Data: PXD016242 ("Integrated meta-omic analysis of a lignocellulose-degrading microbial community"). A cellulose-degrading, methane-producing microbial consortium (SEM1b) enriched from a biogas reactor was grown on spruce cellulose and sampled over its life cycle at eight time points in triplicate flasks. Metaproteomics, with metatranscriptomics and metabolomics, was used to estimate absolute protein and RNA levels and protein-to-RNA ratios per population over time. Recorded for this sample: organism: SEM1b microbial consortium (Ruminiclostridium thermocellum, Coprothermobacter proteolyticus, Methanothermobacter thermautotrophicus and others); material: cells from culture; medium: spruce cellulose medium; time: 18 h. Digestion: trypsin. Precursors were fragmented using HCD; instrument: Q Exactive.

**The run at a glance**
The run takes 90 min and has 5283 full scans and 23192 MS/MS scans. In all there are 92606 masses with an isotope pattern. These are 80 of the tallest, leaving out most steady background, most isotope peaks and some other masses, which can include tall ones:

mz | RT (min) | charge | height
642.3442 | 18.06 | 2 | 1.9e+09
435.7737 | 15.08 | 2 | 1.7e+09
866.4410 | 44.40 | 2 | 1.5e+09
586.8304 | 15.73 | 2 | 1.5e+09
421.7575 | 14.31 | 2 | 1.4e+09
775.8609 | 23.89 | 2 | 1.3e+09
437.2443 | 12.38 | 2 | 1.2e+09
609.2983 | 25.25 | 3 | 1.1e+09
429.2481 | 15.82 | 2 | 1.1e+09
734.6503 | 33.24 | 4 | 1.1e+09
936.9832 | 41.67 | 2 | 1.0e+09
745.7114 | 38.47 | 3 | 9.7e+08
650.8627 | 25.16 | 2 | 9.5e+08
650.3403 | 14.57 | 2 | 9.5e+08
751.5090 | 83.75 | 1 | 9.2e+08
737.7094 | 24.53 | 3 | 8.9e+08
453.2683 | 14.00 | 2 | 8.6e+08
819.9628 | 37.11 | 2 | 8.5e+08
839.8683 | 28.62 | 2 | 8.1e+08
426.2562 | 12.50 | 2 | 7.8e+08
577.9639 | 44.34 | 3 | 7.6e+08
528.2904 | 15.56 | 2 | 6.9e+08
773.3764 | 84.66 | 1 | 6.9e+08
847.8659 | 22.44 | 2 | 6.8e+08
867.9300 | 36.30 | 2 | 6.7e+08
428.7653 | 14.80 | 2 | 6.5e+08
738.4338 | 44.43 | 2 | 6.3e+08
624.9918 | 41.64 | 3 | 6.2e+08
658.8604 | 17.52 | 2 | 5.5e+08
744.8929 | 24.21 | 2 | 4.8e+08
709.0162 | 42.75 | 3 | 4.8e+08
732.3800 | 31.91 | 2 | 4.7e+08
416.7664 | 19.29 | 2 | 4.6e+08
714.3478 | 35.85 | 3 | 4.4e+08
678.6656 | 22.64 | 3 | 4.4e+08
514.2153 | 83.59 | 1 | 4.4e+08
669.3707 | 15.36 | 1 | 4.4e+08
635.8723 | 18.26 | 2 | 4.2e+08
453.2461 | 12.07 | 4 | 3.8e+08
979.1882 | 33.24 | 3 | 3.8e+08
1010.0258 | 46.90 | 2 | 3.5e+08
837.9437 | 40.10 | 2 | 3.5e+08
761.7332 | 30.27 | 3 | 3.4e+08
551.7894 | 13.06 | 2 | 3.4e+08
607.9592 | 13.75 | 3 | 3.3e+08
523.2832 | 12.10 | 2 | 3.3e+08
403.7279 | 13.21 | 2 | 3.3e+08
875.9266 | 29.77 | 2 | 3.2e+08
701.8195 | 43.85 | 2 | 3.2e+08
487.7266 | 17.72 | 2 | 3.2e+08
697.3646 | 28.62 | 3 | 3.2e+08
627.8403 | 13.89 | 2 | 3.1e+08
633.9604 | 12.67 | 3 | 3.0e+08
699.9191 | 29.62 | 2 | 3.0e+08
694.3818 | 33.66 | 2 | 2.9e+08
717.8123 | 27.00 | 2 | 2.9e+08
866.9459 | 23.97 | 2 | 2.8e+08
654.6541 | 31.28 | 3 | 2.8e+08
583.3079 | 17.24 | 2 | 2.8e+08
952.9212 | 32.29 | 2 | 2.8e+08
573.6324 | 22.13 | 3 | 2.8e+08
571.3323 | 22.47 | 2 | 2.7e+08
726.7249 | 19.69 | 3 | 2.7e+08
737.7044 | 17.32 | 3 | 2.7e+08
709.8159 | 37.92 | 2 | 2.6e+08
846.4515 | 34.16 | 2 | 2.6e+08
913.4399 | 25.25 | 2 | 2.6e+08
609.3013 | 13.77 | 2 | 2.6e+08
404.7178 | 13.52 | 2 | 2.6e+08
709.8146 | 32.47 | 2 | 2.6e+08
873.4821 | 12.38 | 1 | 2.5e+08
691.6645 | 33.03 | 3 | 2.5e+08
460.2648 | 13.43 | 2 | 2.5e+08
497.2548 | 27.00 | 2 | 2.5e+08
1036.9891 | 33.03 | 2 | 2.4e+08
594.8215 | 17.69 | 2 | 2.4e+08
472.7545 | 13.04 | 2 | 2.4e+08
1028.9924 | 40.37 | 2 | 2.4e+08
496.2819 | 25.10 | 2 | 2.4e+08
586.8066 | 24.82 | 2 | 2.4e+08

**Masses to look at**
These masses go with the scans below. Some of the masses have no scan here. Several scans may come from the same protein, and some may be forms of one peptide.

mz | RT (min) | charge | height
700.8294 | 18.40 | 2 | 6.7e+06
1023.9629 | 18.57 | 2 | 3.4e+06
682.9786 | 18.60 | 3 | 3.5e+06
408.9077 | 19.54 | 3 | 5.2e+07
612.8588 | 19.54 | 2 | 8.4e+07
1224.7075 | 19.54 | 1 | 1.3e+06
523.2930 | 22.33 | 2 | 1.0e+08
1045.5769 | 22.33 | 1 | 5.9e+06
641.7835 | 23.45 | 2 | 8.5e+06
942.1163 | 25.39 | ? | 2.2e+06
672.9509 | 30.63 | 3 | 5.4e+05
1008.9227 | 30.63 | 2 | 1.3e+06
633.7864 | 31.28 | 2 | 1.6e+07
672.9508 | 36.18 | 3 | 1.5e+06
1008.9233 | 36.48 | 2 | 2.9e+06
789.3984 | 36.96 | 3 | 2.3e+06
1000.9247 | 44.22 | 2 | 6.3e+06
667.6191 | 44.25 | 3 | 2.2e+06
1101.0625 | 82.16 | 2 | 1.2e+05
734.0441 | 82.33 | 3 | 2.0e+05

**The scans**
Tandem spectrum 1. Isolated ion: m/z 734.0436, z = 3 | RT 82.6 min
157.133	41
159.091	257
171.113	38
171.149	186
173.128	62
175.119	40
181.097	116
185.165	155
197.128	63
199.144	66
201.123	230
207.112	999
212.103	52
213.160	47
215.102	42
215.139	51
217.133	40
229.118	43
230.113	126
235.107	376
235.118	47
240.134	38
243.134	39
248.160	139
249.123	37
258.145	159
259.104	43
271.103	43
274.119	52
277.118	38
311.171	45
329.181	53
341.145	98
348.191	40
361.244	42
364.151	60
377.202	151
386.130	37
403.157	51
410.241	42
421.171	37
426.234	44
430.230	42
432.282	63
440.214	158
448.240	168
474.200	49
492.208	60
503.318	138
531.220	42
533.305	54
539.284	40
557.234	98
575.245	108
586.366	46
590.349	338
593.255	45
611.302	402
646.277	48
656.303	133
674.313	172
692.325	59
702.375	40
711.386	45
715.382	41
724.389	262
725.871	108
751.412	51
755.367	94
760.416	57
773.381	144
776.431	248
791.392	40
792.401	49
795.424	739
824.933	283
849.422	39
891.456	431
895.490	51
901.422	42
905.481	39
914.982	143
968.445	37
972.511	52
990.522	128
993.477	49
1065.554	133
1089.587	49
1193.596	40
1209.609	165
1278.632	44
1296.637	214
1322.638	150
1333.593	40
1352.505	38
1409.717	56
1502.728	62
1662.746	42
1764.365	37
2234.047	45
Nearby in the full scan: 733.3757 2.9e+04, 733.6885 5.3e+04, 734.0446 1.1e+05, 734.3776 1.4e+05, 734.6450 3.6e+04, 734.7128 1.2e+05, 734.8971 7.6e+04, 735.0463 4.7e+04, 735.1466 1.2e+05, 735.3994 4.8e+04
Ranking:
- SFEGATVVISGSGNVAIYATEK, 0.99
From: Glutamate dehydrogenase (Cthe_0374, A3DCD3, Acetivibrio thermocellus)
Assignments: internal VA = 171.113 | internal VV-CO = 171.149 | internal TV-CO = 173.128 | internal VI-CO = 185.165 | internal VV = 199.144 | internal TV = 201.123 | a2 = 207.112 | internal GAT-H2O = 212.103 | internal VI = 213.160 | internal GAT = 230.113 | b2 = 235.107 | internal FE-CO = 249.123 | y2-H2O = 258.145 | internal SGN = 259.104 | internal FE = 277.118 | internal GATV = 329.181 | internal AIY = 348.191 | b3 = 364.151 | y3 = 377.202 | b4-H2O = 403.157 | b4 = 421.171 | y4-H2O = 430.230 | y4 = 448.240 | b5-H2O = 474.200 | b5 = 492.208 | b6-H2O = 575.245 | b6 = 593.255 | y5 = 611.302 | b7-H2O = 674.313 | b7 = 692.325 | y6 = 724.389 | b8-H2O = 773.381 | b8 = 791.392 | y7 = 795.424 | y9-H2O = 990.522 | y10 = 1065.554 | y12 = 1209.609 | y13-H2O = 1278.632 | y13 = 1296.637 | y14 = 1409.717

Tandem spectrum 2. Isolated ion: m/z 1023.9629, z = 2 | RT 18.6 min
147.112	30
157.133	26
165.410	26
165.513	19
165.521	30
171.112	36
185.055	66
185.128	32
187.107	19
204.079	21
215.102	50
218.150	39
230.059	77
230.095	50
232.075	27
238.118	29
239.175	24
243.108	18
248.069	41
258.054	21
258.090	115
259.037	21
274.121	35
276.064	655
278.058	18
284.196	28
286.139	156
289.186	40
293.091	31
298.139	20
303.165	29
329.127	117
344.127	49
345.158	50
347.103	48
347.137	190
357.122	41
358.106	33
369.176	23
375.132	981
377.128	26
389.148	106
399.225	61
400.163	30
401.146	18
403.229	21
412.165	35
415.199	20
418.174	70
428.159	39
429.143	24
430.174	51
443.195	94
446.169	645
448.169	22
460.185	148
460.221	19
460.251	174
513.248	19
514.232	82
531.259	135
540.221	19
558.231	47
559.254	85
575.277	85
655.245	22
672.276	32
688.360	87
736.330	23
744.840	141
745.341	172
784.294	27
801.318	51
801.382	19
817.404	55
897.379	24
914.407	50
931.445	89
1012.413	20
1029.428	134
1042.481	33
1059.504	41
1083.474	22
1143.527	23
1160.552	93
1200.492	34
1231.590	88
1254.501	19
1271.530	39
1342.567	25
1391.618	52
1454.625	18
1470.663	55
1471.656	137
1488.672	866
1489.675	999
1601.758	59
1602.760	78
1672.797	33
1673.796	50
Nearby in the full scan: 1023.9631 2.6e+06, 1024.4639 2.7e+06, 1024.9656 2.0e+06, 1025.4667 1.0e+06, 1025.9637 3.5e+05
Ranking:
- C(+57.02)DVALPC(+57.02)ATQNELDGNAAK, 0.99
From: Glutamate dehydrogenase (Cthe_0374, A3DCD3, Acetivibrio thermocellus)
Assignments: y1 = 147.112 | internal AL-CO = 157.133 | internal VA = 171.112 | internal AL = 185.128 | internal DV-CO = 187.107 | internal C(+57.02)A-CO = 204.079 | internal DV = 215.102 | y2 = 218.150 | internal PC(+57.02)-CO = 230.095 | internal C(+57.02)A = 232.075 | internal QN = 243.108 | a2 = 248.069 | b2-H2O = 258.054 | internal PC(+57.02) = 258.090 | b2 = 276.064 | internal VAL = 284.196 | internal DVA = 286.139 | y3 = 289.186 | internal PC(+57.02)A = 329.127 | a3 = 347.137 | b3-H2O = 357.122 | b3 = 375.132 | internal DVAL = 399.225 | y4 = 403.229 | a4 = 418.174 | b4-H2O = 428.159 | internal PC(+57.02)AT = 430.174 | b4 = 446.169 | y5 = 460.251 | a5 = 531.259 | internal PC(+57.02)ATQ = 558.231 | b5 = 559.254 | y6 = 575.277 | internal PC(+57.02)ATQN = 672.276 | y7 = 688.360 | y14-NH3++ = 736.330 | y14++ = 744.840 | y14++ isotope = 745.341 | y15++ = 801.382 | y8 = 817.404 | y9 = 931.445 | y10-NH3 = 1042.481 | y10 = 1059.504 | y11-NH3 = 1143.527 | y11 = 1160.552 | y12 = 1231.590 | y13 = 1391.618 | b13-H2O = 1454.625 | y14-H2O = 1470.663 | y14-NH3 = 1471.656 | y14 = 1488.672 | y14 isotope = 1489.675 | y15 = 1601.758 | y15 isotope = 1602.760 | y16 = 1672.797 | y16 isotope = 1673.796

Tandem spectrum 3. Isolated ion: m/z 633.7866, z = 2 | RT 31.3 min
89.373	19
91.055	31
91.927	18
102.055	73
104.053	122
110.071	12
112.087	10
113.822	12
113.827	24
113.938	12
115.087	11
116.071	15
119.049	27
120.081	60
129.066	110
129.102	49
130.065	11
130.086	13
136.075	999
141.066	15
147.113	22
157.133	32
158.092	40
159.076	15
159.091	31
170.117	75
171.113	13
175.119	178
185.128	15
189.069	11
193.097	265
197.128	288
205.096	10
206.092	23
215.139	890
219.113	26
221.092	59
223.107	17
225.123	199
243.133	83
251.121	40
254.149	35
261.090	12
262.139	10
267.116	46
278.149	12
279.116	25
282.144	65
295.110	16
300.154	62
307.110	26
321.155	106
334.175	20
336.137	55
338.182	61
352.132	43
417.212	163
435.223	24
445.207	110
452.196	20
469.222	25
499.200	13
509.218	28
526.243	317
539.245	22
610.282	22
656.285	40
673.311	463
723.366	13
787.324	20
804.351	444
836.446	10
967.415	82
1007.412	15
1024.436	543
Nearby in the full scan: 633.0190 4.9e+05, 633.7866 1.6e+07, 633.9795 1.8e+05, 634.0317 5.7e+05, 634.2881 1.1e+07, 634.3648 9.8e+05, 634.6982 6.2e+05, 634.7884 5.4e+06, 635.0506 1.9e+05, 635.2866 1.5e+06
Ranking:
- EIGYMFGMYR, 0.99
From: Glutamate dehydrogenase (Cthe_0374, A3DCD3, Acetivibrio thermocellus)
Assignments: a1 = 102.055 | immonium M = 104.053 | immonium R-NH3 = 112.087 | immonium F = 120.081 | immonium Y = 136.075 | y1-NH3 = 158.092 | internal IG = 171.113 | y1 = 175.119 | internal GM = 189.069 | internal GY-CO = 193.097 | internal FG = 205.096 | a2 = 215.139 | internal GY = 221.092 | b2-H2O = 225.123 | b2 = 243.133 | internal MF-CO = 251.121 | internal YM-CO = 267.116 | internal MF = 279.116 | b3-H2O = 282.144 | internal YM = 295.110 | b3 = 300.154 | y2-NH3 = 321.155 | internal IGY = 334.175 | internal MFG = 336.137 | y2 = 338.182 | internal GYM = 352.132 | b4-H2O = 445.207 | y3-NH3 = 452.196 | y3 = 469.222 | internal GYMF = 499.200 | y4-NH3 = 509.218 | y4 = 526.243 | y5-NH3 = 656.285 | y5 = 673.311 | y6-NH3 = 787.324 | y6 = 804.351 | y7 = 967.415 | y8-NH3 = 1007.412 | y8 = 1024.436

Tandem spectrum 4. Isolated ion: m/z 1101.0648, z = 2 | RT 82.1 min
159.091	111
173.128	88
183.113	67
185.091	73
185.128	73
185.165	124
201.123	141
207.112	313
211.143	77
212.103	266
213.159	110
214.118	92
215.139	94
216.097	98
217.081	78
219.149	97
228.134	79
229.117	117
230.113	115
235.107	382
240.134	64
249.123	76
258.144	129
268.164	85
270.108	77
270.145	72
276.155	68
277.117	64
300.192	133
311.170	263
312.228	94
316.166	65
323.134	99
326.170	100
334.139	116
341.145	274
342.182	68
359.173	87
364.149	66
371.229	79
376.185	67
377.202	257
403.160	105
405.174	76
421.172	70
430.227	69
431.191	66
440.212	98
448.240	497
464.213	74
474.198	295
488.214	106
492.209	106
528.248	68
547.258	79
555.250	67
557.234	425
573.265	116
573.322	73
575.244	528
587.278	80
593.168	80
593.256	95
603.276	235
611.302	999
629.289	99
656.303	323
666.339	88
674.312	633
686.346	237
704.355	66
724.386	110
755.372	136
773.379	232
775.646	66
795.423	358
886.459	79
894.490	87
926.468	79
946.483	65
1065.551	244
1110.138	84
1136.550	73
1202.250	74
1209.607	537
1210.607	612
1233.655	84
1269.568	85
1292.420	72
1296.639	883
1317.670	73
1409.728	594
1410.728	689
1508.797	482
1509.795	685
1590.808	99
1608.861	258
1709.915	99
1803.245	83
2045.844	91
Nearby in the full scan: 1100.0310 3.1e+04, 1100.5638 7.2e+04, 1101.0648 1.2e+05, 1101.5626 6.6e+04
Ranking:
- SFEGATVVISGSGNVAIYATEK via the M+1 peak, 0.99
From: Glutamate dehydrogenase (Cthe_0374, A3DCD3, Acetivibrio thermocellus)
Assignments: internal TV-CO = 173.128 | internal TV-H2O = 183.113 | internal AI = 185.128 | internal VI-CO = 185.165 | internal TV = 201.123 | a2 = 207.112 | internal GAT-H2O = 212.103 | internal VI = 213.159 | internal NV = 214.118 | internal GAT = 230.113 | b2 = 235.107 | internal FE-CO = 249.123 | y2-H2O = 258.144 | y2 = 276.155 | internal FE = 277.117 | internal TVV = 300.192 | internal VVI = 312.228 | internal FEG = 334.139 | b3 = 364.149 | internal ATVV = 371.229 | y3 = 377.202 | b4-H2O = 403.160 | internal FEGA = 405.174 | b4 = 421.172 | y4-H2O = 430.227 | y4 = 448.240 | a5 = 464.213 | b5-H2O = 474.198 | b5 = 492.209 | b6-H2O = 575.244 | b6 = 593.256 | y5 = 611.302 | b7-H2O = 674.312 | y6 = 724.386 | b8-H2O = 773.379 | y7 = 795.423 | b9-H2O = 886.459 | y8 = 894.490 | y10 = 1065.551 | y12 = 1209.607 | y12 isotope = 1210.607 | y13 = 1296.639 | y14 = 1409.728 | y14 isotope = 1410.728 | y15 = 1508.797 | y15 isotope = 1509.795

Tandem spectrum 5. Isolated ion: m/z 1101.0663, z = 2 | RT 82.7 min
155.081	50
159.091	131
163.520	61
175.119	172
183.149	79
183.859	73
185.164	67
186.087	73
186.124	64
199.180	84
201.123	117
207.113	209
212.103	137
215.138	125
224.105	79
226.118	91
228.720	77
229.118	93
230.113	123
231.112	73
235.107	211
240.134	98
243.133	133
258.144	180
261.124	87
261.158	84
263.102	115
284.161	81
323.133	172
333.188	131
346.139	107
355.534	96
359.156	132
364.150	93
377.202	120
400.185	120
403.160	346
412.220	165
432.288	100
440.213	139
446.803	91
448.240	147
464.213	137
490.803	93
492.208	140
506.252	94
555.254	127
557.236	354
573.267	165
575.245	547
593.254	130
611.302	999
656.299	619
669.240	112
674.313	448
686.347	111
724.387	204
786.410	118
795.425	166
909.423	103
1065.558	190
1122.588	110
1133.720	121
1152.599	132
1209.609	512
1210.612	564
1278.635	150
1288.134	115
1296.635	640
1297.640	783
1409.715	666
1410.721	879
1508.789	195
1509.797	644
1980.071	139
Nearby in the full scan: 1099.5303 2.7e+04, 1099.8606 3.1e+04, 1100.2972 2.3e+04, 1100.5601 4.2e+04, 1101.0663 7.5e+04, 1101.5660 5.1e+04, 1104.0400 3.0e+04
Ranking:
- SFEGATVVISGSGNVAIYATEK via the M+1 peak, 0.99
From: Glutamate dehydrogenase (Cthe_0374, A3DCD3, Acetivibrio thermocellus)
Assignments: internal TV = 201.123 | a2 = 207.113 | internal GAT-H2O = 212.103 | internal GAT = 230.113 | b2 = 235.107 | y2-H2O = 258.144 | b3-H2O = 346.139 | internal EGAT = 359.156 | b3 = 364.150 | y3 = 377.202 | b4-H2O = 403.160 | y4 = 448.240 | a5 = 464.213 | b5 = 492.208 | b6-H2O = 575.245 | b6 = 593.254 | y5 = 611.302 | b7-H2O = 674.313 | y6 = 724.387 | y7 = 795.425 | y10 = 1065.558 | y12 = 1209.609 | y12 isotope = 1210.612 | y13-H2O = 1278.635 | y13 = 1296.635 | y13 isotope = 1297.640 | y14 = 1409.715 | y14 isotope = 1410.721 | y15 = 1508.789 | y15 isotope = 1509.797

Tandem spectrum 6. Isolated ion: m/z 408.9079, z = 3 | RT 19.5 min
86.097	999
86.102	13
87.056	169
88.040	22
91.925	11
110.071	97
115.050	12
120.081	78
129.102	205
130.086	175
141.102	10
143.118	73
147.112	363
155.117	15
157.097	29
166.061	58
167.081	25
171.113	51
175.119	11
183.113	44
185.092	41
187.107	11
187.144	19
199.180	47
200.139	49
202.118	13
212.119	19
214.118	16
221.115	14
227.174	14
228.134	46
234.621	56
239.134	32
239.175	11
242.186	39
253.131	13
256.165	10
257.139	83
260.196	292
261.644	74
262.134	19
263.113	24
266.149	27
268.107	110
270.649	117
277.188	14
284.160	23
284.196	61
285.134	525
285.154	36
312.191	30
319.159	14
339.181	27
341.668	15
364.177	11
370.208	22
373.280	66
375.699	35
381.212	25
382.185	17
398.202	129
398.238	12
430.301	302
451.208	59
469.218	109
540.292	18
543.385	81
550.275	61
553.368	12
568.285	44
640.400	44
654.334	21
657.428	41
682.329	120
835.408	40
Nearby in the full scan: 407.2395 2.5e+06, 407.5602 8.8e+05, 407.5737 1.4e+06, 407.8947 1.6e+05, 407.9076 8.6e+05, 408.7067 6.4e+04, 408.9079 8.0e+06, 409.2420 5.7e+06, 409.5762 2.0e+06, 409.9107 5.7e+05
Ranking:
- FHPSVNLGIIK, 0.99
From: Glutamate dehydrogenase (Cthe_0374, A3DCD3, Acetivibrio thermocellus)
Assignments: immonium L/I = 86.097 | immonium N = 87.056 | immonium H = 110.071 | immonium F = 120.081 | y1-H2O = 129.102 | y1-NH3 = 130.086 | internal LG-CO = 143.118 | y1 = 147.112 | internal PS-CO = 157.097 | internal PS-H2O = 167.081 | internal LG = 171.113 | internal PS = 185.092 | internal SV = 187.107 | y3++ = 187.144 | internal II-CO = 199.180 | internal NL-CO = 200.139 | internal VN = 214.118 | internal II = 227.174 | internal NL = 228.134 | y2-H2O = 242.186 | a2 = 257.139 | y2 = 260.196 | internal PSV-H2O = 266.149 | internal PSV = 284.160 | internal LGI = 284.196 | b2 = 285.134 | internal NLG = 285.154 | b6++ = 341.668 | b3-H2O = 364.177 | y3 = 373.280 | b3 = 382.185 | internal PSVN = 398.202 | internal NLGI = 398.238 | y4 = 430.301 | b4-H2O = 451.208 | b4 = 469.218 | a5 = 540.292 | y5 = 543.385 | b5-H2O = 550.275 | b5 = 568.285 | y6-NH3 = 640.400 | a6 = 654.334 | y6 = 657.428 | b6 = 682.329 | b8-NH3 = 835.408

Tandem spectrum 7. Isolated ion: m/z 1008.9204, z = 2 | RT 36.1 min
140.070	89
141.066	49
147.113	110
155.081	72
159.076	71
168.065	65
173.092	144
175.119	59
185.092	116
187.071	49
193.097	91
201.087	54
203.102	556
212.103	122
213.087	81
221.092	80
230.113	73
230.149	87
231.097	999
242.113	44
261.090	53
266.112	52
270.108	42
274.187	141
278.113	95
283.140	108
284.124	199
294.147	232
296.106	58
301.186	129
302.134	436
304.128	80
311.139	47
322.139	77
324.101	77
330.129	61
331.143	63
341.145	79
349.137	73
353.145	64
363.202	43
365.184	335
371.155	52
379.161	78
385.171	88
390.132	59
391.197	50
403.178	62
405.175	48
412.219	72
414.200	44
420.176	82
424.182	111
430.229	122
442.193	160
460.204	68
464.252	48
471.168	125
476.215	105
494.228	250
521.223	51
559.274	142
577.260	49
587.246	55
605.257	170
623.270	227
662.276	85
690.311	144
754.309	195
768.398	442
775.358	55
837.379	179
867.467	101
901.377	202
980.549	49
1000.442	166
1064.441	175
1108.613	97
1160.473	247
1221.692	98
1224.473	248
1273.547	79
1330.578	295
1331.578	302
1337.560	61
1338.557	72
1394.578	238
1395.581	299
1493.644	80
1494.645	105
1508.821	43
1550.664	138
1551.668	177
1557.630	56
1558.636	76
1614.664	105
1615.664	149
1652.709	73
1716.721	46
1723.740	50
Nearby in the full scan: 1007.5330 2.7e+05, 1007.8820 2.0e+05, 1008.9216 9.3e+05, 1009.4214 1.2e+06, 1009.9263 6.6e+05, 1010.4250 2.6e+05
Ranking:
- TEATGYGLC(+57.02)YFMEEAM(+15.99)K, 0.99
From: Glutamate dehydrogenase (Cthe_0374, A3DCD3, Acetivibrio thermocellus)
Assignments: internal TG-H2O = 141.066 | y1 = 147.113 | internal AT-H2O = 155.081 | internal TG = 159.076 | internal AT = 173.092 | internal GY-CO = 193.097 | internal EA = 201.087 | a2 = 203.102 | internal ATG-H2O = 212.103 | b2-H2O = 213.087 | internal GY = 221.092 | internal ATG = 230.113 | y2-CH4SO = 230.149 | b2 = 231.097 | internal ME = 261.090 | internal GYG = 278.113 | b3-H2O = 284.124 | y2 = 294.147 | internal C(+57.02)Y-CO = 296.106 | y3-CH4SO = 301.186 | b3 = 302.134 | internal TGY-H2O = 304.128 | internal YF = 311.139 | internal TGY = 322.139 | internal C(+57.02)Y = 324.101 | internal EEA = 330.129 | internal GLC(+57.02) = 331.143 | y3 = 365.184 | internal TGYG = 379.161 | b4-H2O = 385.171 | internal MEE = 390.132 | internal GYGL = 391.197 | b4 = 403.178 | y4-CH4SO = 430.229 | b5-H2O = 442.193 | b5 = 460.204 | internal C(+57.02)YF = 471.168 | y4-H2O = 476.215 | y4 = 494.228 | y5-CH4SO = 559.274 | b6-H2O = 605.257 | b6 = 623.270 | b7-H2O = 662.276 | y6-CH4SO = 690.311 | y6 = 754.309 | b8-H2O = 775.358 | y7-CH4SO = 837.379 | y7 = 901.377 | y8-CH4SO = 1000.442 | y8 = 1064.441 | y9-CH4SO = 1160.473 | y9 = 1224.473 | y11-CH4SO = 1330.578 | y11-CH4SO isotope = 1331.578 | y10 = 1337.560 | y10 isotope = 1338.557 | b12 = 1394.578 | b12 isotope = 1395.581 | y12-CH4SO = 1493.644 | y12-CH4SO isotope = 1494.645 | y13-CH4SO = 1550.664 | y13-CH4SO isotope = 1551.668 | y12 = 1557.630 | y12 isotope = 1558.636 | y13 = 1614.664 | y13 isotope = 1615.664

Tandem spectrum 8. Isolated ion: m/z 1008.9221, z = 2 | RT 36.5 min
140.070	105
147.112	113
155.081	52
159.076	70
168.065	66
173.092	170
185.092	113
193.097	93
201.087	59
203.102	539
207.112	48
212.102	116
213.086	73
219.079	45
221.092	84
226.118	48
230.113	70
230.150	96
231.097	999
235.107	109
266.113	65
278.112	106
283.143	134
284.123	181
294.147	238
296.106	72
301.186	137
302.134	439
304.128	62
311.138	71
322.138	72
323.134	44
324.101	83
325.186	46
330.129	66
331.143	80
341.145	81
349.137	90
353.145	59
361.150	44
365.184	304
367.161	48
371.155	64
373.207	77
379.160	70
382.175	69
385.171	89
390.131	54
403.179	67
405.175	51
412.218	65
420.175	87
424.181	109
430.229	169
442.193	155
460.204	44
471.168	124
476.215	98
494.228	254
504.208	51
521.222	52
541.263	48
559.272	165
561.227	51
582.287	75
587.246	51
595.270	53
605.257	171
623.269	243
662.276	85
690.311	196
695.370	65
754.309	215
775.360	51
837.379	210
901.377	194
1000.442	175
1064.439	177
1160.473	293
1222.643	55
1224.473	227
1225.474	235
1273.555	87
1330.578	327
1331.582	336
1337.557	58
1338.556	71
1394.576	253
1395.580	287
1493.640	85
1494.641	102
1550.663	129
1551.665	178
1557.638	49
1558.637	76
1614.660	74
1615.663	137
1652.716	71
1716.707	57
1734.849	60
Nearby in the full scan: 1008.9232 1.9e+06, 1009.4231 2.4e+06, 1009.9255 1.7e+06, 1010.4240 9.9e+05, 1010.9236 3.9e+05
Same precursor as scan 7 and at about the same time. The peaks in common include scan 7's y4, y6, y7, y8, y9, y10, y12 and y13.
Ranking:
- TEATGYGLC(+57.02)YFMEEAM(+15.99)K, 0.99
From: Glutamate dehydrogenase (Cthe_0374, A3DCD3, Acetivibrio thermocellus)
Assignments: y1 = 147.112 | internal AT-H2O = 155.081 | internal TG = 159.076 | internal AT = 173.092 | internal GY-CO = 193.097 | internal EA = 201.087 | a2 = 203.102 | internal ATG-H2O = 212.102 | b2-H2O = 213.086 | internal AM(+15.99) = 219.079 | internal GY = 221.092 | internal ATG = 230.113 | y2-CH4SO = 230.150 | b2 = 231.097 | internal GYG = 278.112 | internal YF-CO = 283.143 | b3-H2O = 284.123 | y2 = 294.147 | internal C(+57.02)Y-CO = 296.106 | y3-CH4SO = 301.186 | b3 = 302.134 | internal TGY-H2O = 304.128 | internal YF = 311.138 | internal TGY = 322.138 | internal C(+57.02)Y = 324.101 | internal EEA = 330.129 | internal GLC(+57.02) = 331.143 | y3 = 365.184 | internal TGYG = 379.160 | b4-H2O = 385.171 | internal MEE = 390.131 | b4 = 403.179 | y4-CH4SO = 430.229 | b5-H2O = 442.193 | b5 = 460.204 | internal C(+57.02)YF = 471.168 | y4-H2O = 476.215 | y4 = 494.228 | y5-CH4SO = 559.272 | a6 = 595.270 | b6-H2O = 605.257 | b6 = 623.269 | b7-H2O = 662.276 | y6-CH4SO = 690.311 | y6 = 754.309 | b8-H2O = 775.360 | y7-CH4SO = 837.379 | y7 = 901.377 | y8-CH4SO = 1000.442 | y8 = 1064.439 | y9-CH4SO = 1160.473 | y9 = 1224.473 | y9 isotope = 1225.474 | y10-CH4SO = 1273.555 | y11-CH4SO = 1330.578 | y11-CH4SO isotope = 1331.582 | y10 = 1337.557 | y10 isotope = 1338.556 | b12 = 1394.576 | b12 isotope = 1395.580 | y12-CH4SO = 1493.640 | y12-CH4SO isotope = 1494.641 | y13-CH4SO = 1550.663 | y13-CH4SO isotope = 1551.665 | y12 = 1557.638 | y12 isotope = 1558.637 | y13 = 1614.660 | y13 isotope = 1615.663

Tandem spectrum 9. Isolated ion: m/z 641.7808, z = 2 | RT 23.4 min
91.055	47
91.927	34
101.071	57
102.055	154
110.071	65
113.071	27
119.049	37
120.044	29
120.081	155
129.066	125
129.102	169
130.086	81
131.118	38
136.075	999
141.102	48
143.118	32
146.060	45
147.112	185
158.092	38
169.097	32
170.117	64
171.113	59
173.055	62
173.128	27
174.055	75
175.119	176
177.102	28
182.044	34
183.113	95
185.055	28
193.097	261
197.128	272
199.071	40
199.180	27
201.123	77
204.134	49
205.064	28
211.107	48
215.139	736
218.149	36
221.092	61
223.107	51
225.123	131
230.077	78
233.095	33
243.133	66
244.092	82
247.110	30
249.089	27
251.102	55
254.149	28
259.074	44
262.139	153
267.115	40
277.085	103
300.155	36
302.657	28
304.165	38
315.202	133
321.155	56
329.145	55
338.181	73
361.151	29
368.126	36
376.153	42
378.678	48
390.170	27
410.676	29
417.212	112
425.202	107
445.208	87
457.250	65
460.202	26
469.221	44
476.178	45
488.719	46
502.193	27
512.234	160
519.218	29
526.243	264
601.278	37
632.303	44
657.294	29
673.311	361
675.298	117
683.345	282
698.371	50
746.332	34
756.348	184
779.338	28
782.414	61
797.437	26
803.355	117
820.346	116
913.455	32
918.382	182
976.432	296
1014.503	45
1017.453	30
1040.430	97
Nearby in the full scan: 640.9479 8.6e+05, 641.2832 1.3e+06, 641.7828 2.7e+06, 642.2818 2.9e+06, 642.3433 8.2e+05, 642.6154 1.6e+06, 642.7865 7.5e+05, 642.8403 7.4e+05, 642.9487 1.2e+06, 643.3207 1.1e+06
Relative to scan 3, this peptide measures about 15.99 Da heavier. Recurring here: that scan's b2, b3, y1, y2, y3, y4 and y5. Moved by the same mass: that scan's y6 to 820.346, y8 to 1040.430.
Ranking:
- EIGYM(+15.99)FGMYR, 0.99
From: Glutamate dehydrogenase (Cthe_0374, A3DCD3, Acetivibrio thermocellus)
Assignments: a1 = 102.055 | immonium F = 120.081 | immonium Y = 136.075 | y1-NH3 = 158.092 | y1 = 175.119 | a2 = 215.139 | b2-H2O = 225.123 | b2 = 243.133 | b3 = 300.155 | y2-NH3 = 321.155 | y2 = 338.181 | internal GYM(+15.99) = 368.126 | y6-CH4SO++ = 378.678 | y6++ = 410.676 | b4-H2O = 445.208 | y3 = 469.221 | y4 = 526.243 | y5 = 673.311 | y6-CH4SO = 756.348 | y6 = 820.346 | y8-CH4SO = 976.432 | y8 = 1040.430
Probably co-isolated: IWDNVM(+15.99)EVDGAYSYDK/3 at m/z 640.95, with y1 = 147.112 | y2 = 262.139 | y3 = 425.202 | y4 = 512.234 | y5 = 675.298 | y6 = 746.332 | y7 = 803.355 | y8 = 918.382 | y9 = 1017.453

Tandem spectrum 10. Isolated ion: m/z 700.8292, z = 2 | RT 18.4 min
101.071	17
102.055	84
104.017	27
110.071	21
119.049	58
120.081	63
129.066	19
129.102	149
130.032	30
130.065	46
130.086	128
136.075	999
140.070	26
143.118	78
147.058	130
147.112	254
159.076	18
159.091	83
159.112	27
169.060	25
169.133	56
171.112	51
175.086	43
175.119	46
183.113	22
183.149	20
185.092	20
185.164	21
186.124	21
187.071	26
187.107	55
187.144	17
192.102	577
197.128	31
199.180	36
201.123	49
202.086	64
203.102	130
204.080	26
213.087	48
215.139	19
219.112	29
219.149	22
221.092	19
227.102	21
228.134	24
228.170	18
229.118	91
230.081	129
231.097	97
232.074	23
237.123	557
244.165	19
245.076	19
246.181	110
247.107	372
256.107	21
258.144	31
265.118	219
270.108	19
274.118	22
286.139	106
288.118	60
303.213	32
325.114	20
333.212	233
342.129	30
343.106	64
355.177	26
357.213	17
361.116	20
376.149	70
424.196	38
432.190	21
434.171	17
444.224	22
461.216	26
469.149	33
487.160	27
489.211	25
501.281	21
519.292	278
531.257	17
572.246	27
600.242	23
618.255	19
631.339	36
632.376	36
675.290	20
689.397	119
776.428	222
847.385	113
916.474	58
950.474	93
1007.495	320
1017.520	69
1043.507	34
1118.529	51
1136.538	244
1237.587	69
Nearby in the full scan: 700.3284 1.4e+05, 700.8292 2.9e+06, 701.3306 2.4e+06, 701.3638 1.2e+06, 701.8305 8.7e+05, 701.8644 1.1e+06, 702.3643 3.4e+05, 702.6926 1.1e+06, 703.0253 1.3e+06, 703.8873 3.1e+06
Ranking:
- YTEGC(+71.04)SGIWSVK, 0.90
From: Glutamate dehydrogenase (Cthe_0374, A3DCD3, Acetivibrio thermocellus)
Assignments: immonium E = 102.055 | y1-H2O = 129.102 | y1-NH3 = 130.086 | immonium Y = 136.075 | internal GI-CO = 143.118 | y1 = 147.112 | internal EG-CO = 159.076 | immonium W = 159.091 | internal SV-CO = 159.112 | internal EG-H2O = 169.060 | internal GI = 171.112 | internal EG = 187.071 | internal SV = 187.107 | internal TE-CO = 203.102 | internal GC(+71.04)-CO = 204.080 | internal TE-H2O = 213.087 | y2-H2O = 228.170 | internal TE = 231.097 | internal GC(+71.04) = 232.074 | a2 = 237.123 | y2 = 246.181 | b2-H2O = 247.107 | internal WS-H2O = 256.107 | internal SGI = 258.144 | b2 = 265.118 | internal TEG-H2O = 270.108 | internal WS = 274.118 | internal TEG = 288.118 | y3 = 333.212 | internal EGC(+71.04)-H2O = 343.106 | internal EGC(+71.04) = 361.116 | b3-H2O = 376.149 | internal C(+71.04)SGI = 432.190 | internal SGIW = 444.224 | y4-H2O = 501.281 | y4 = 519.292 | y5 = 632.376 | y6 = 689.397 | y7 = 776.428 | y8 = 950.474 | y9 = 1007.495 | y10-H2O = 1118.529 | y10 = 1136.538 | y11 = 1237.587

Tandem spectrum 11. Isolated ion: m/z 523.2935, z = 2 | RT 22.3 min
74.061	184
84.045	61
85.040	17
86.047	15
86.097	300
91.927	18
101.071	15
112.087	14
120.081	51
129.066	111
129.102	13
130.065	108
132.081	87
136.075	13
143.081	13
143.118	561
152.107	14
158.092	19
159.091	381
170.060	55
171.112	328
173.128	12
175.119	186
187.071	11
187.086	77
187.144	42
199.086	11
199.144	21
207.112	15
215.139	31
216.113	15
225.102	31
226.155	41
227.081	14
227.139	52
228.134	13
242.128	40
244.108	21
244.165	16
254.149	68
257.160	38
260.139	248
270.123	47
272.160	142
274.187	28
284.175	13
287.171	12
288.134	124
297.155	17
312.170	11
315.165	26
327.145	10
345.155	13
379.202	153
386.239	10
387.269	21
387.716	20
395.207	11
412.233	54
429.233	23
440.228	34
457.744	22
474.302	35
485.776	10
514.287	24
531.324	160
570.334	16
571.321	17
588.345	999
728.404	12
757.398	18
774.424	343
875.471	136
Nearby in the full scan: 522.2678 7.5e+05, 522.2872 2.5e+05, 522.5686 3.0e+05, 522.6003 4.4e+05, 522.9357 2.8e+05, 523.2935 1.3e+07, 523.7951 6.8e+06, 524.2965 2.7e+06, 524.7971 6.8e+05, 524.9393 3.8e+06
Ranking:
- GLTWGGSLVR, 0.99
From: Glutamate dehydrogenase (Cthe_0374, A3DCD3, Acetivibrio thermocellus)
Assignments: immonium T = 74.061 | immonium L/I = 86.097 | immonium R-NH3 = 112.087 | a2 = 143.118 | y1-NH3 = 158.092 | immonium W = 159.091 | b2 = 171.112 | y1 = 175.119 | internal LT-CO = 187.144 | internal LT = 215.139 | internal WG-CO = 216.113 | internal WG = 244.108 | a3 = 244.165 | b3-H2O = 254.149 | y2-NH3 = 257.160 | internal TW-CO = 260.139 | internal TW-H2O = 270.123 | b3 = 272.160 | y2 = 274.187 | internal TW = 288.134 | internal GGSL = 315.165 | internal TWG-H2O = 327.145 | internal TWG = 345.155 | y7-NH3++ = 379.202 | y3 = 387.269 | y7++ = 387.716 | y8-H2O++ = 429.233 | b4-H2O = 440.228 | y4 = 474.302 | y9-H2O++ = 485.776 | precursor-H2O++ = 514.287 | y5 = 531.324 | y6-H2O = 570.334 | y6-NH3 = 571.321 | y6 = 588.345 | y7-NH3 = 757.398 | y7 = 774.424 | y8 = 875.471

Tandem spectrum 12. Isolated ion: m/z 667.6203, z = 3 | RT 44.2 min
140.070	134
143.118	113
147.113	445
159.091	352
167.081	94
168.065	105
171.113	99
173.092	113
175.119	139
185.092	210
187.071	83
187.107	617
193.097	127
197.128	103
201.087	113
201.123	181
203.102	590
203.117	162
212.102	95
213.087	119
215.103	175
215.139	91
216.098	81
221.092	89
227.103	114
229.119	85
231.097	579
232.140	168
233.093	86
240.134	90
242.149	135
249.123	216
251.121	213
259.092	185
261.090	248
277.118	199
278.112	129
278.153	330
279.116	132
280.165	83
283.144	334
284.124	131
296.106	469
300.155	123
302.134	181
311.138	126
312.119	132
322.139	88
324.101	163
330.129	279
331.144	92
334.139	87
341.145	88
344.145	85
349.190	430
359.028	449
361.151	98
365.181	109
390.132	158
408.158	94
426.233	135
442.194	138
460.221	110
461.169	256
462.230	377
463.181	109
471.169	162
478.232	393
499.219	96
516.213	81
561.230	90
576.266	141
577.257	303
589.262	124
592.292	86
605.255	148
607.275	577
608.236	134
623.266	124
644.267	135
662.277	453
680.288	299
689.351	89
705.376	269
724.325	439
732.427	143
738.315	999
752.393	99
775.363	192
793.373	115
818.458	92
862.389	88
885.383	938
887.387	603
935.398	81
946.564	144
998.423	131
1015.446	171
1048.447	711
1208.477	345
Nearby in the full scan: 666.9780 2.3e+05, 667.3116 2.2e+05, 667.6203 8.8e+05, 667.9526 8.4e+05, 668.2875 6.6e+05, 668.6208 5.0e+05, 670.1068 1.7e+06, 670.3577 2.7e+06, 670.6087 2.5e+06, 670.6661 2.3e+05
Compared with scan 7, this peptide measures about 15.99 Da lighter. The peaks in common include scan 7's b2, b3, b6 and y1. Moved by the same mass: that scan's y2 to 278.153, y3 to 349.190, y4 to 478.232, y6 to 738.315, y7 to 885.383.
Ranking:
- TEATGYGLC(+57.02)YFMEEAMK, 0.99
From: Glutamate dehydrogenase (Cthe_0374, A3DCD3, Acetivibrio thermocellus)
Assignments: internal GL-CO = 143.118 | y1 = 147.113 | internal GL = 171.113 | internal AT = 173.092 | internal GY-CO = 193.097 | internal EA = 201.087 | a2 = 203.102 | b2-H2O = 213.087 | internal GY = 221.092 | b2 = 231.097 | internal ME-CO = 233.093 | internal FM-CO = 251.121 | internal EE = 259.092 | internal ME = 261.090 | internal GYG = 278.112 | y2 = 278.153 | internal FM = 279.116 | internal YF-CO = 283.144 | b3-H2O = 284.124 | internal C(+57.02)Y-CO = 296.106 | b3 = 302.134 | internal YF = 311.138 | internal EEA-H2O = 312.119 | internal TGY = 322.139 | internal C(+57.02)Y = 324.101 | internal EEA = 330.129 | internal GLC(+57.02) = 331.144 | y3 = 349.190 | y6-NH3++ = 361.151 | internal MEE = 390.132 | internal FME = 408.158 | b5-H2O = 442.194 | y4-H2O = 460.221 | internal MEEA = 461.169 | internal C(+57.02)YF = 471.169 | y4 = 478.232 | y8-NH3++ = 516.213 | y5-H2O = 589.262 | b6-H2O = 605.255 | y5 = 607.275 | b6 = 623.266 | b7-H2O = 662.277 | b7 = 680.288 | y6 = 738.315 | b8-H2O = 775.363 | b8 = 793.373 | y7 = 885.383 | b9-H2O = 935.398 | y8 = 1048.447 | y9 = 1208.477

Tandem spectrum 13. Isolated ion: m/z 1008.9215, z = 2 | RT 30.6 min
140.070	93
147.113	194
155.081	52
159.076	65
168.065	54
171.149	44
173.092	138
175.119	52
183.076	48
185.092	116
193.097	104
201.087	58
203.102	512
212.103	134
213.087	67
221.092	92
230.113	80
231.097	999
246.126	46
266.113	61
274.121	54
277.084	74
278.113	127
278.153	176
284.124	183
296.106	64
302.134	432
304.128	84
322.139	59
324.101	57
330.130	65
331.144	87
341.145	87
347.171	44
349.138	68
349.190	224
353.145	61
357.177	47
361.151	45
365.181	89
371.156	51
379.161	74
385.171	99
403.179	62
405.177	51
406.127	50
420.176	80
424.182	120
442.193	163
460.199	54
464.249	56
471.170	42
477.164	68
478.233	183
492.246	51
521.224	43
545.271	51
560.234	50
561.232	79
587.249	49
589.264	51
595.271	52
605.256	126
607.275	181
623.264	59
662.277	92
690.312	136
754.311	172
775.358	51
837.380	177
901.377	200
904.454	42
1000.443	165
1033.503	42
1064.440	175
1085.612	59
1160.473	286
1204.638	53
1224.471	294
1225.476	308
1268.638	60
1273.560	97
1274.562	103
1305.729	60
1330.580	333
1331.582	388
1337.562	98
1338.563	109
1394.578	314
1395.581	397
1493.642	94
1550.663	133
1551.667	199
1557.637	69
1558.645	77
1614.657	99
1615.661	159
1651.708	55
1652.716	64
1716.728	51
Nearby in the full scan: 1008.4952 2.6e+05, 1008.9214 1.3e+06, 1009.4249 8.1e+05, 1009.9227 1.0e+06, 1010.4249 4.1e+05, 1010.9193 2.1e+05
The same precursor as scan 8, but 6 min earlier. A modification may sit on another residue here, which would move the fragments between the two sites. Recurring here: scan 8's y1, y6, y7, y8, y9, y10, y12 and y13.
Ranking:
- TEATGYGLC(+57.02)YFM(+15.99)EEAMK, 0.99
From: Glutamate dehydrogenase (Cthe_0374, A3DCD3, Acetivibrio thermocellus)
Assignments: y1 = 147.113 | internal AT-H2O = 155.081 | internal TG = 159.076 | internal AT = 173.092 | internal EA-H2O = 183.076 | internal GY-CO = 193.097 | internal EA = 201.087 | a2 = 203.102 | internal ATG-H2O = 212.103 | b2-H2O = 213.087 | internal GY = 221.092 | internal ATG = 230.113 | b2 = 231.097 | internal LC(+57.02)-CO = 246.126 | internal LC(+57.02) = 274.121 | internal M(+15.99)E = 277.084 | internal GYG = 278.113 | y2 = 278.153 | b3-H2O = 284.124 | internal C(+57.02)Y-CO = 296.106 | b3 = 302.134 | internal TGY-H2O = 304.128 | internal TGY = 322.139 | internal C(+57.02)Y = 324.101 | internal EEA = 330.130 | internal GLC(+57.02) = 331.144 | y3 = 349.190 | internal TGYG = 379.161 | b4-H2O = 385.171 | b4 = 403.179 | internal M(+15.99)EE = 406.127 | b5-H2O = 442.193 | b5 = 460.199 | internal C(+57.02)YF = 471.170 | internal M(+15.99)EEA = 477.164 | y4 = 478.233 | y5-H2O = 589.264 | a6 = 595.271 | b6-H2O = 605.256 | y5 = 607.275 | b6 = 623.264 | b7-H2O = 662.277 | y6-CH4SO = 690.312 | y6 = 754.311 | b8-H2O = 775.358 | y7-CH4SO = 837.380 | y7 = 901.377 | y8-CH4SO = 1000.443 | y8 = 1064.440 | y9-CH4SO = 1160.473 | y9 = 1224.471 | y9 isotope = 1225.476 | y10-CH4SO = 1273.560 | y10-CH4SO isotope = 1274.562 | y11-CH4SO = 1330.580 | y11-CH4SO isotope = 1331.582 | y10 = 1337.562 | y10 isotope = 1338.563 | y11 = 1394.578 | y11 isotope = 1395.581 | y12-CH4SO = 1493.642 | y13-CH4SO = 1550.663 | y13-CH4SO isotope = 1551.667 | y12 = 1557.637 | y12 isotope = 1558.645 | y13 = 1614.657 | y13 isotope = 1615.661 | y14-CH4SO = 1651.708 | y14-CH4SO isotope = 1652.716

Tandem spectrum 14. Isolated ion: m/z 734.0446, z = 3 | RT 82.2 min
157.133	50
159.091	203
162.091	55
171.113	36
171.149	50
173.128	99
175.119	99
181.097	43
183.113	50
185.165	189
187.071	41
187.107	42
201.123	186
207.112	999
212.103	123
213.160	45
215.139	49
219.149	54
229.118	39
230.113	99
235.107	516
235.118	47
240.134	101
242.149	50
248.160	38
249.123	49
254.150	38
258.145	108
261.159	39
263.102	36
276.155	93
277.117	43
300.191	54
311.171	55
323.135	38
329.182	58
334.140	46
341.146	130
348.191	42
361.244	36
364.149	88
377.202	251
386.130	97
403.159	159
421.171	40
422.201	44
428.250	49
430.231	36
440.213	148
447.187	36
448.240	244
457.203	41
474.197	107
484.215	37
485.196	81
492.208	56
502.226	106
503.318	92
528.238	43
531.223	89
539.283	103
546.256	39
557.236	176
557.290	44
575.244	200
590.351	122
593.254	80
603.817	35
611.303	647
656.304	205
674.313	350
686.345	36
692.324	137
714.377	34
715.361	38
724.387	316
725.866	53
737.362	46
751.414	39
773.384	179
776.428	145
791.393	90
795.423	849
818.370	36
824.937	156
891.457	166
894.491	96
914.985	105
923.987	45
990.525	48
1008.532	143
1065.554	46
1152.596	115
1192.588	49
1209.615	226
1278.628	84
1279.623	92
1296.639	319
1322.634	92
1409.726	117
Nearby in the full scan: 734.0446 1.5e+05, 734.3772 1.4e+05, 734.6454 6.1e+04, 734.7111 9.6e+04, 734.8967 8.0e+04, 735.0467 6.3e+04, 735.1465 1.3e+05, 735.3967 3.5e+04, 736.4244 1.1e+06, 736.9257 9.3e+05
Same precursor as scan 1 and at about the same time. The peaks in common include that scan's y4, y5, y6, y7, y10, y12, y13 and y14.
Ranking:
- SFEGATVVISGSGNVAIYATEK, 0.99
From: Glutamate dehydrogenase (Cthe_0374, A3DCD3, Acetivibrio thermocellus)
Assignments: internal VA = 171.113 | internal TV-CO = 173.128 | internal TV-H2O = 183.113 | internal VI-CO = 185.165 | internal EG = 187.071 | internal TV = 201.123 | a2 = 207.112 | internal GAT-H2O = 212.103 | internal VI = 213.160 | internal GAT = 230.113 | b2 = 235.107 | internal FE-CO = 249.123 | y2-H2O = 258.145 | y2 = 276.155 | internal FE = 277.117 | internal TVV = 300.191 | internal GATV = 329.182 | internal FEG = 334.140 | internal AIY = 348.191 | b3 = 364.149 | y3 = 377.202 | b4-H2O = 403.159 | b4 = 421.171 | y4-H2O = 430.231 | y4 = 448.240 | b5-H2O = 474.197 | b5 = 492.208 | b6-H2O = 575.244 | b6 = 593.254 | y5 = 611.303 | b7-H2O = 674.313 | b7 = 692.324 | y6 = 724.387 | b8-H2O = 773.384 | b8 = 791.393 | y7 = 795.423 | y8 = 894.491 | y9-H2O = 990.525 | y9 = 1008.532 | y10 = 1065.554 | y11 = 1152.596 | b13 = 1192.588 | y12 = 1209.615 | y13-H2O = 1278.628 | y13-NH3 = 1279.623 | y13 = 1296.639 | y14 = 1409.726

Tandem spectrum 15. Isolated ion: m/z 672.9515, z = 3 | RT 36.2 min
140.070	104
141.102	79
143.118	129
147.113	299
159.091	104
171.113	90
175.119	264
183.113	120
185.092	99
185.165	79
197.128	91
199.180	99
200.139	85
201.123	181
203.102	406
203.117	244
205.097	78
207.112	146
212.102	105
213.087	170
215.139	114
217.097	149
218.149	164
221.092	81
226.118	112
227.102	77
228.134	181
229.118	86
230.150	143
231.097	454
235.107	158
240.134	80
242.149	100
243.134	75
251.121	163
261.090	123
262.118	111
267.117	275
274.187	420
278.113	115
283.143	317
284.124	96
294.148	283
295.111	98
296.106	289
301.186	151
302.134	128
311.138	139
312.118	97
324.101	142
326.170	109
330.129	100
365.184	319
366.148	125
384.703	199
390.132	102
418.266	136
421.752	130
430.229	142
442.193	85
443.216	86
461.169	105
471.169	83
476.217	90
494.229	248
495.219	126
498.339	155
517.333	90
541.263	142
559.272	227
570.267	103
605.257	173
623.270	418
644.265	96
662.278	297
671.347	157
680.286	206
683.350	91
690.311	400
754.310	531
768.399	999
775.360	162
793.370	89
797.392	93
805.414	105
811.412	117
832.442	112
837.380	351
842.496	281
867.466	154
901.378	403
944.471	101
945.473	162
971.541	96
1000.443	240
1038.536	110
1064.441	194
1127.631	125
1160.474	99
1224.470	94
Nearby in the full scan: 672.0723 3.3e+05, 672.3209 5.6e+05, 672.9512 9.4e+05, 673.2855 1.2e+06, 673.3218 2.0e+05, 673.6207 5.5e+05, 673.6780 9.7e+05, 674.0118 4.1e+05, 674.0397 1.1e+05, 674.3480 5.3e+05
The same neutral mass as scan 8, at another charge and at about the same time. Recurring here: scan 8's y1, y2, y3, y4, y6, y7, y8 and y9.
Ranking:
- TEATGYGLC(+57.02)YFMEEAM(+15.99)K, 0.99
From: Glutamate dehydrogenase (Cthe_0374, A3DCD3, Acetivibrio thermocellus)
Assignments: y1 = 147.113 | a2 = 203.102 | b2-H2O = 213.087 | y2-CH4SO = 230.150 | b2 = 231.097 | internal GYG = 278.113 | b3-H2O = 284.124 | y2 = 294.148 | y3-CH4SO = 301.186 | b3 = 302.134 | internal EEA-H2O = 312.118 | internal EEA = 330.129 | y3 = 365.184 | internal MEE = 390.132 | y4-CH4SO = 430.229 | b5-H2O = 442.193 | internal MEEA = 461.169 | internal C(+57.02)YF = 471.169 | y4-H2O = 476.217 | y4 = 494.229 | y5-CH4SO = 559.272 | b6-H2O = 605.257 | b6 = 623.270 | b7-H2O = 662.278 | b7 = 680.286 | y6-CH4SO = 690.311 | y6 = 754.310 | b8-H2O = 775.360 | b8 = 793.370 | y7-CH4SO = 837.380 | y7 = 901.378 | y8-CH4SO = 1000.443 | y8 = 1064.441 | y9-CH4SO = 1160.474 | y9 = 1224.470
Probably co-isolated: M(+15.99)FAIEHFGVEPDIVSIAK/3 at m/z 673.68, with y2 = 218.149 | b2 = 295.111 | b3 = 366.148 | y4 = 418.266 | y5 = 517.333 | y8 = 842.496 | y9 = 971.541 | y11 = 1127.631

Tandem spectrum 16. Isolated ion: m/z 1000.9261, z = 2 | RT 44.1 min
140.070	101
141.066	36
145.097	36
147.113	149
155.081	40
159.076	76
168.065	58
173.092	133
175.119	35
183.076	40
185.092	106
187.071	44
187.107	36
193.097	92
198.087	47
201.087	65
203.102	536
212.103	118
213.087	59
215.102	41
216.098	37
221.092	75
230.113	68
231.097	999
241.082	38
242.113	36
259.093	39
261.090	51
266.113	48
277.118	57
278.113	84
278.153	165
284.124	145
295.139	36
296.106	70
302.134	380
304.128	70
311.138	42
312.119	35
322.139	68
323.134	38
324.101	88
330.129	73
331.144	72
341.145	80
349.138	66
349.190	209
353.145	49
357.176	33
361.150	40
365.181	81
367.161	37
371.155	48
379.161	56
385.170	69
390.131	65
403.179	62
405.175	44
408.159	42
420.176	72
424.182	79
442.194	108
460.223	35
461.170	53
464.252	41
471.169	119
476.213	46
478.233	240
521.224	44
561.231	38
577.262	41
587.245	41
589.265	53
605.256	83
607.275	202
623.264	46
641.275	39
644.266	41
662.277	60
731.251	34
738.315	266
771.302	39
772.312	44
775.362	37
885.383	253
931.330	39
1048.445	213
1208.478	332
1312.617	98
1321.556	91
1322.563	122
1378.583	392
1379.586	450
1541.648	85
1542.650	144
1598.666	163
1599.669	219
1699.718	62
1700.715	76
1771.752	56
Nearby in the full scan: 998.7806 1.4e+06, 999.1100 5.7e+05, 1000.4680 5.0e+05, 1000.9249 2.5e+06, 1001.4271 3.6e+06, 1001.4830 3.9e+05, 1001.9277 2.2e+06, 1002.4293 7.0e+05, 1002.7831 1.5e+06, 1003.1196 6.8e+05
Same neutral mass as scan 12, in a different charge state and at about the same time. The peaks in common include scan 12's y2, y3, y4, y5, y6, y7, y8 and y9.
Ranking:
- TEATGYGLC(+57.02)YFMEEAMK, 0.99
From: Glutamate dehydrogenase (Cthe_0374, A3DCD3, Acetivibrio thermocellus)
Assignments: internal TG-H2O = 141.066 | internal AT-CO = 145.097 | y1 = 147.113 | internal AT-H2O = 155.081 | internal TG = 159.076 | internal AT = 173.092 | internal EA-H2O = 183.076 | internal GY-CO = 193.097 | internal EA = 201.087 | a2 = 203.102 | internal ATG-H2O = 212.103 | b2-H2O = 213.087 | internal GY = 221.092 | internal ATG = 230.113 | b2 = 231.097 | internal EE-H2O = 241.082 | internal EE = 259.093 | internal ME = 261.090 | internal GYG = 278.113 | y2 = 278.153 | b3-H2O = 284.124 | internal C(+57.02)Y-CO = 296.106 | b3 = 302.134 | internal TGY-H2O = 304.128 | internal YF = 311.138 | internal EEA-H2O = 312.119 | internal TGY = 322.139 | internal C(+57.02)Y = 324.101 | internal EEA = 330.129 | internal GLC(+57.02) = 331.144 | y3 = 349.190 | internal TGYG = 379.161 | b4-H2O = 385.170 | internal MEE = 390.131 | b4 = 403.179 | internal FME = 408.159 | b5-H2O = 442.194 | y4-H2O = 460.223 | internal MEEA = 461.170 | internal C(+57.02)YF = 471.169 | y4 = 478.233 | y5-H2O = 589.265 | b6-H2O = 605.256 | y5 = 607.275 | b6 = 623.264 | b7-H2O = 662.277 | y6 = 738.315 | b8-H2O = 775.362 | y7 = 885.383 | y8 = 1048.445 | y9 = 1208.478 | y10 = 1321.556 | y10 isotope = 1322.563 | y11 = 1378.583 | y11 isotope = 1379.586 | y12 = 1541.648 | y12 isotope = 1542.650 | y13 = 1598.666 | y13 isotope = 1599.669 | y14 = 1699.718 | y14 isotope = 1700.715

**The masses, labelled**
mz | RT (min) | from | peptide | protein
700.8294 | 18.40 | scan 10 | YTEGC(+71.04)SGIWSVK | Glutamate dehydrogenase (A3DCD3)
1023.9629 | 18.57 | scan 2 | C(+57.02)DVALPC(+57.02)ATQNELDGNAAK | Glutamate dehydrogenase (A3DCD3)
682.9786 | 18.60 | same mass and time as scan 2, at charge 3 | C(+57.02)DVALPC(+57.02)ATQNELDGNAAK | Glutamate dehydrogenase (A3DCD3)
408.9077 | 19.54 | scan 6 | FHPSVNLGIIK | Glutamate dehydrogenase (A3DCD3)
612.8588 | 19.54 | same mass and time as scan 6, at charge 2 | FHPSVNLGIIK | Glutamate dehydrogenase (A3DCD3)
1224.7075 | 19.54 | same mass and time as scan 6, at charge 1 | FHPSVNLGIIK | Glutamate dehydrogenase (A3DCD3)
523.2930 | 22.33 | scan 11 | GLTWGGSLVR | Glutamate dehydrogenase (A3DCD3)
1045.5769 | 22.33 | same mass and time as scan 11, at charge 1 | GLTWGGSLVR | Glutamate dehydrogenase (A3DCD3)
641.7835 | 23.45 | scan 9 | EIGYM(+15.99)FGMYR | Glutamate dehydrogenase (A3DCD3)
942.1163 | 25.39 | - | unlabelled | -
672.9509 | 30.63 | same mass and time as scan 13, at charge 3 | TEATGYGLC(+57.02)YFM(+15.99)EEAMK | Glutamate dehydrogenase (A3DCD3)
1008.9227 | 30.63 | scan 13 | TEATGYGLC(+57.02)YFM(+15.99)EEAMK | Glutamate dehydrogenase (A3DCD3)
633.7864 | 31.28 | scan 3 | EIGYMFGMYR | Glutamate dehydrogenase (A3DCD3)
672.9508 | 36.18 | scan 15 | TEATGYGLC(+57.02)YFMEEAM(+15.99)K | Glutamate dehydrogenase (A3DCD3)
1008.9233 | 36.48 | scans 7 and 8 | TEATGYGLC(+57.02)YFMEEAM(+15.99)K | Glutamate dehydrogenase (A3DCD3)
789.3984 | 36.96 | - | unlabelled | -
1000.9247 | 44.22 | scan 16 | TEATGYGLC(+57.02)YFMEEAMK | Glutamate dehydrogenase (A3DCD3)
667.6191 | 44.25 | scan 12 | TEATGYGLC(+57.02)YFMEEAMK | Glutamate dehydrogenase (A3DCD3)
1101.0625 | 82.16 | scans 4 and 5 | SFEGATVVISGSGNVAIYATEK via the M+1 peak | Glutamate dehydrogenase (A3DCD3)
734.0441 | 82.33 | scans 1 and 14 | SFEGATVVISGSGNVAIYATEK | Glutamate dehydrogenase (A3DCD3)

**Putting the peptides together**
- Scans 1, 2, 3, 4, 5, 6, 7, 8, 9, 10, 11, 12, 13, 14, 15 and 16: 7 peptides of Glutamate dehydrogenase (Cthe_0374, A3DCD3, Acetivibrio thermocellus). These scans cover residues 94-104, 172-181, 195-221, 227-248 and 300-330 of its 444 residues.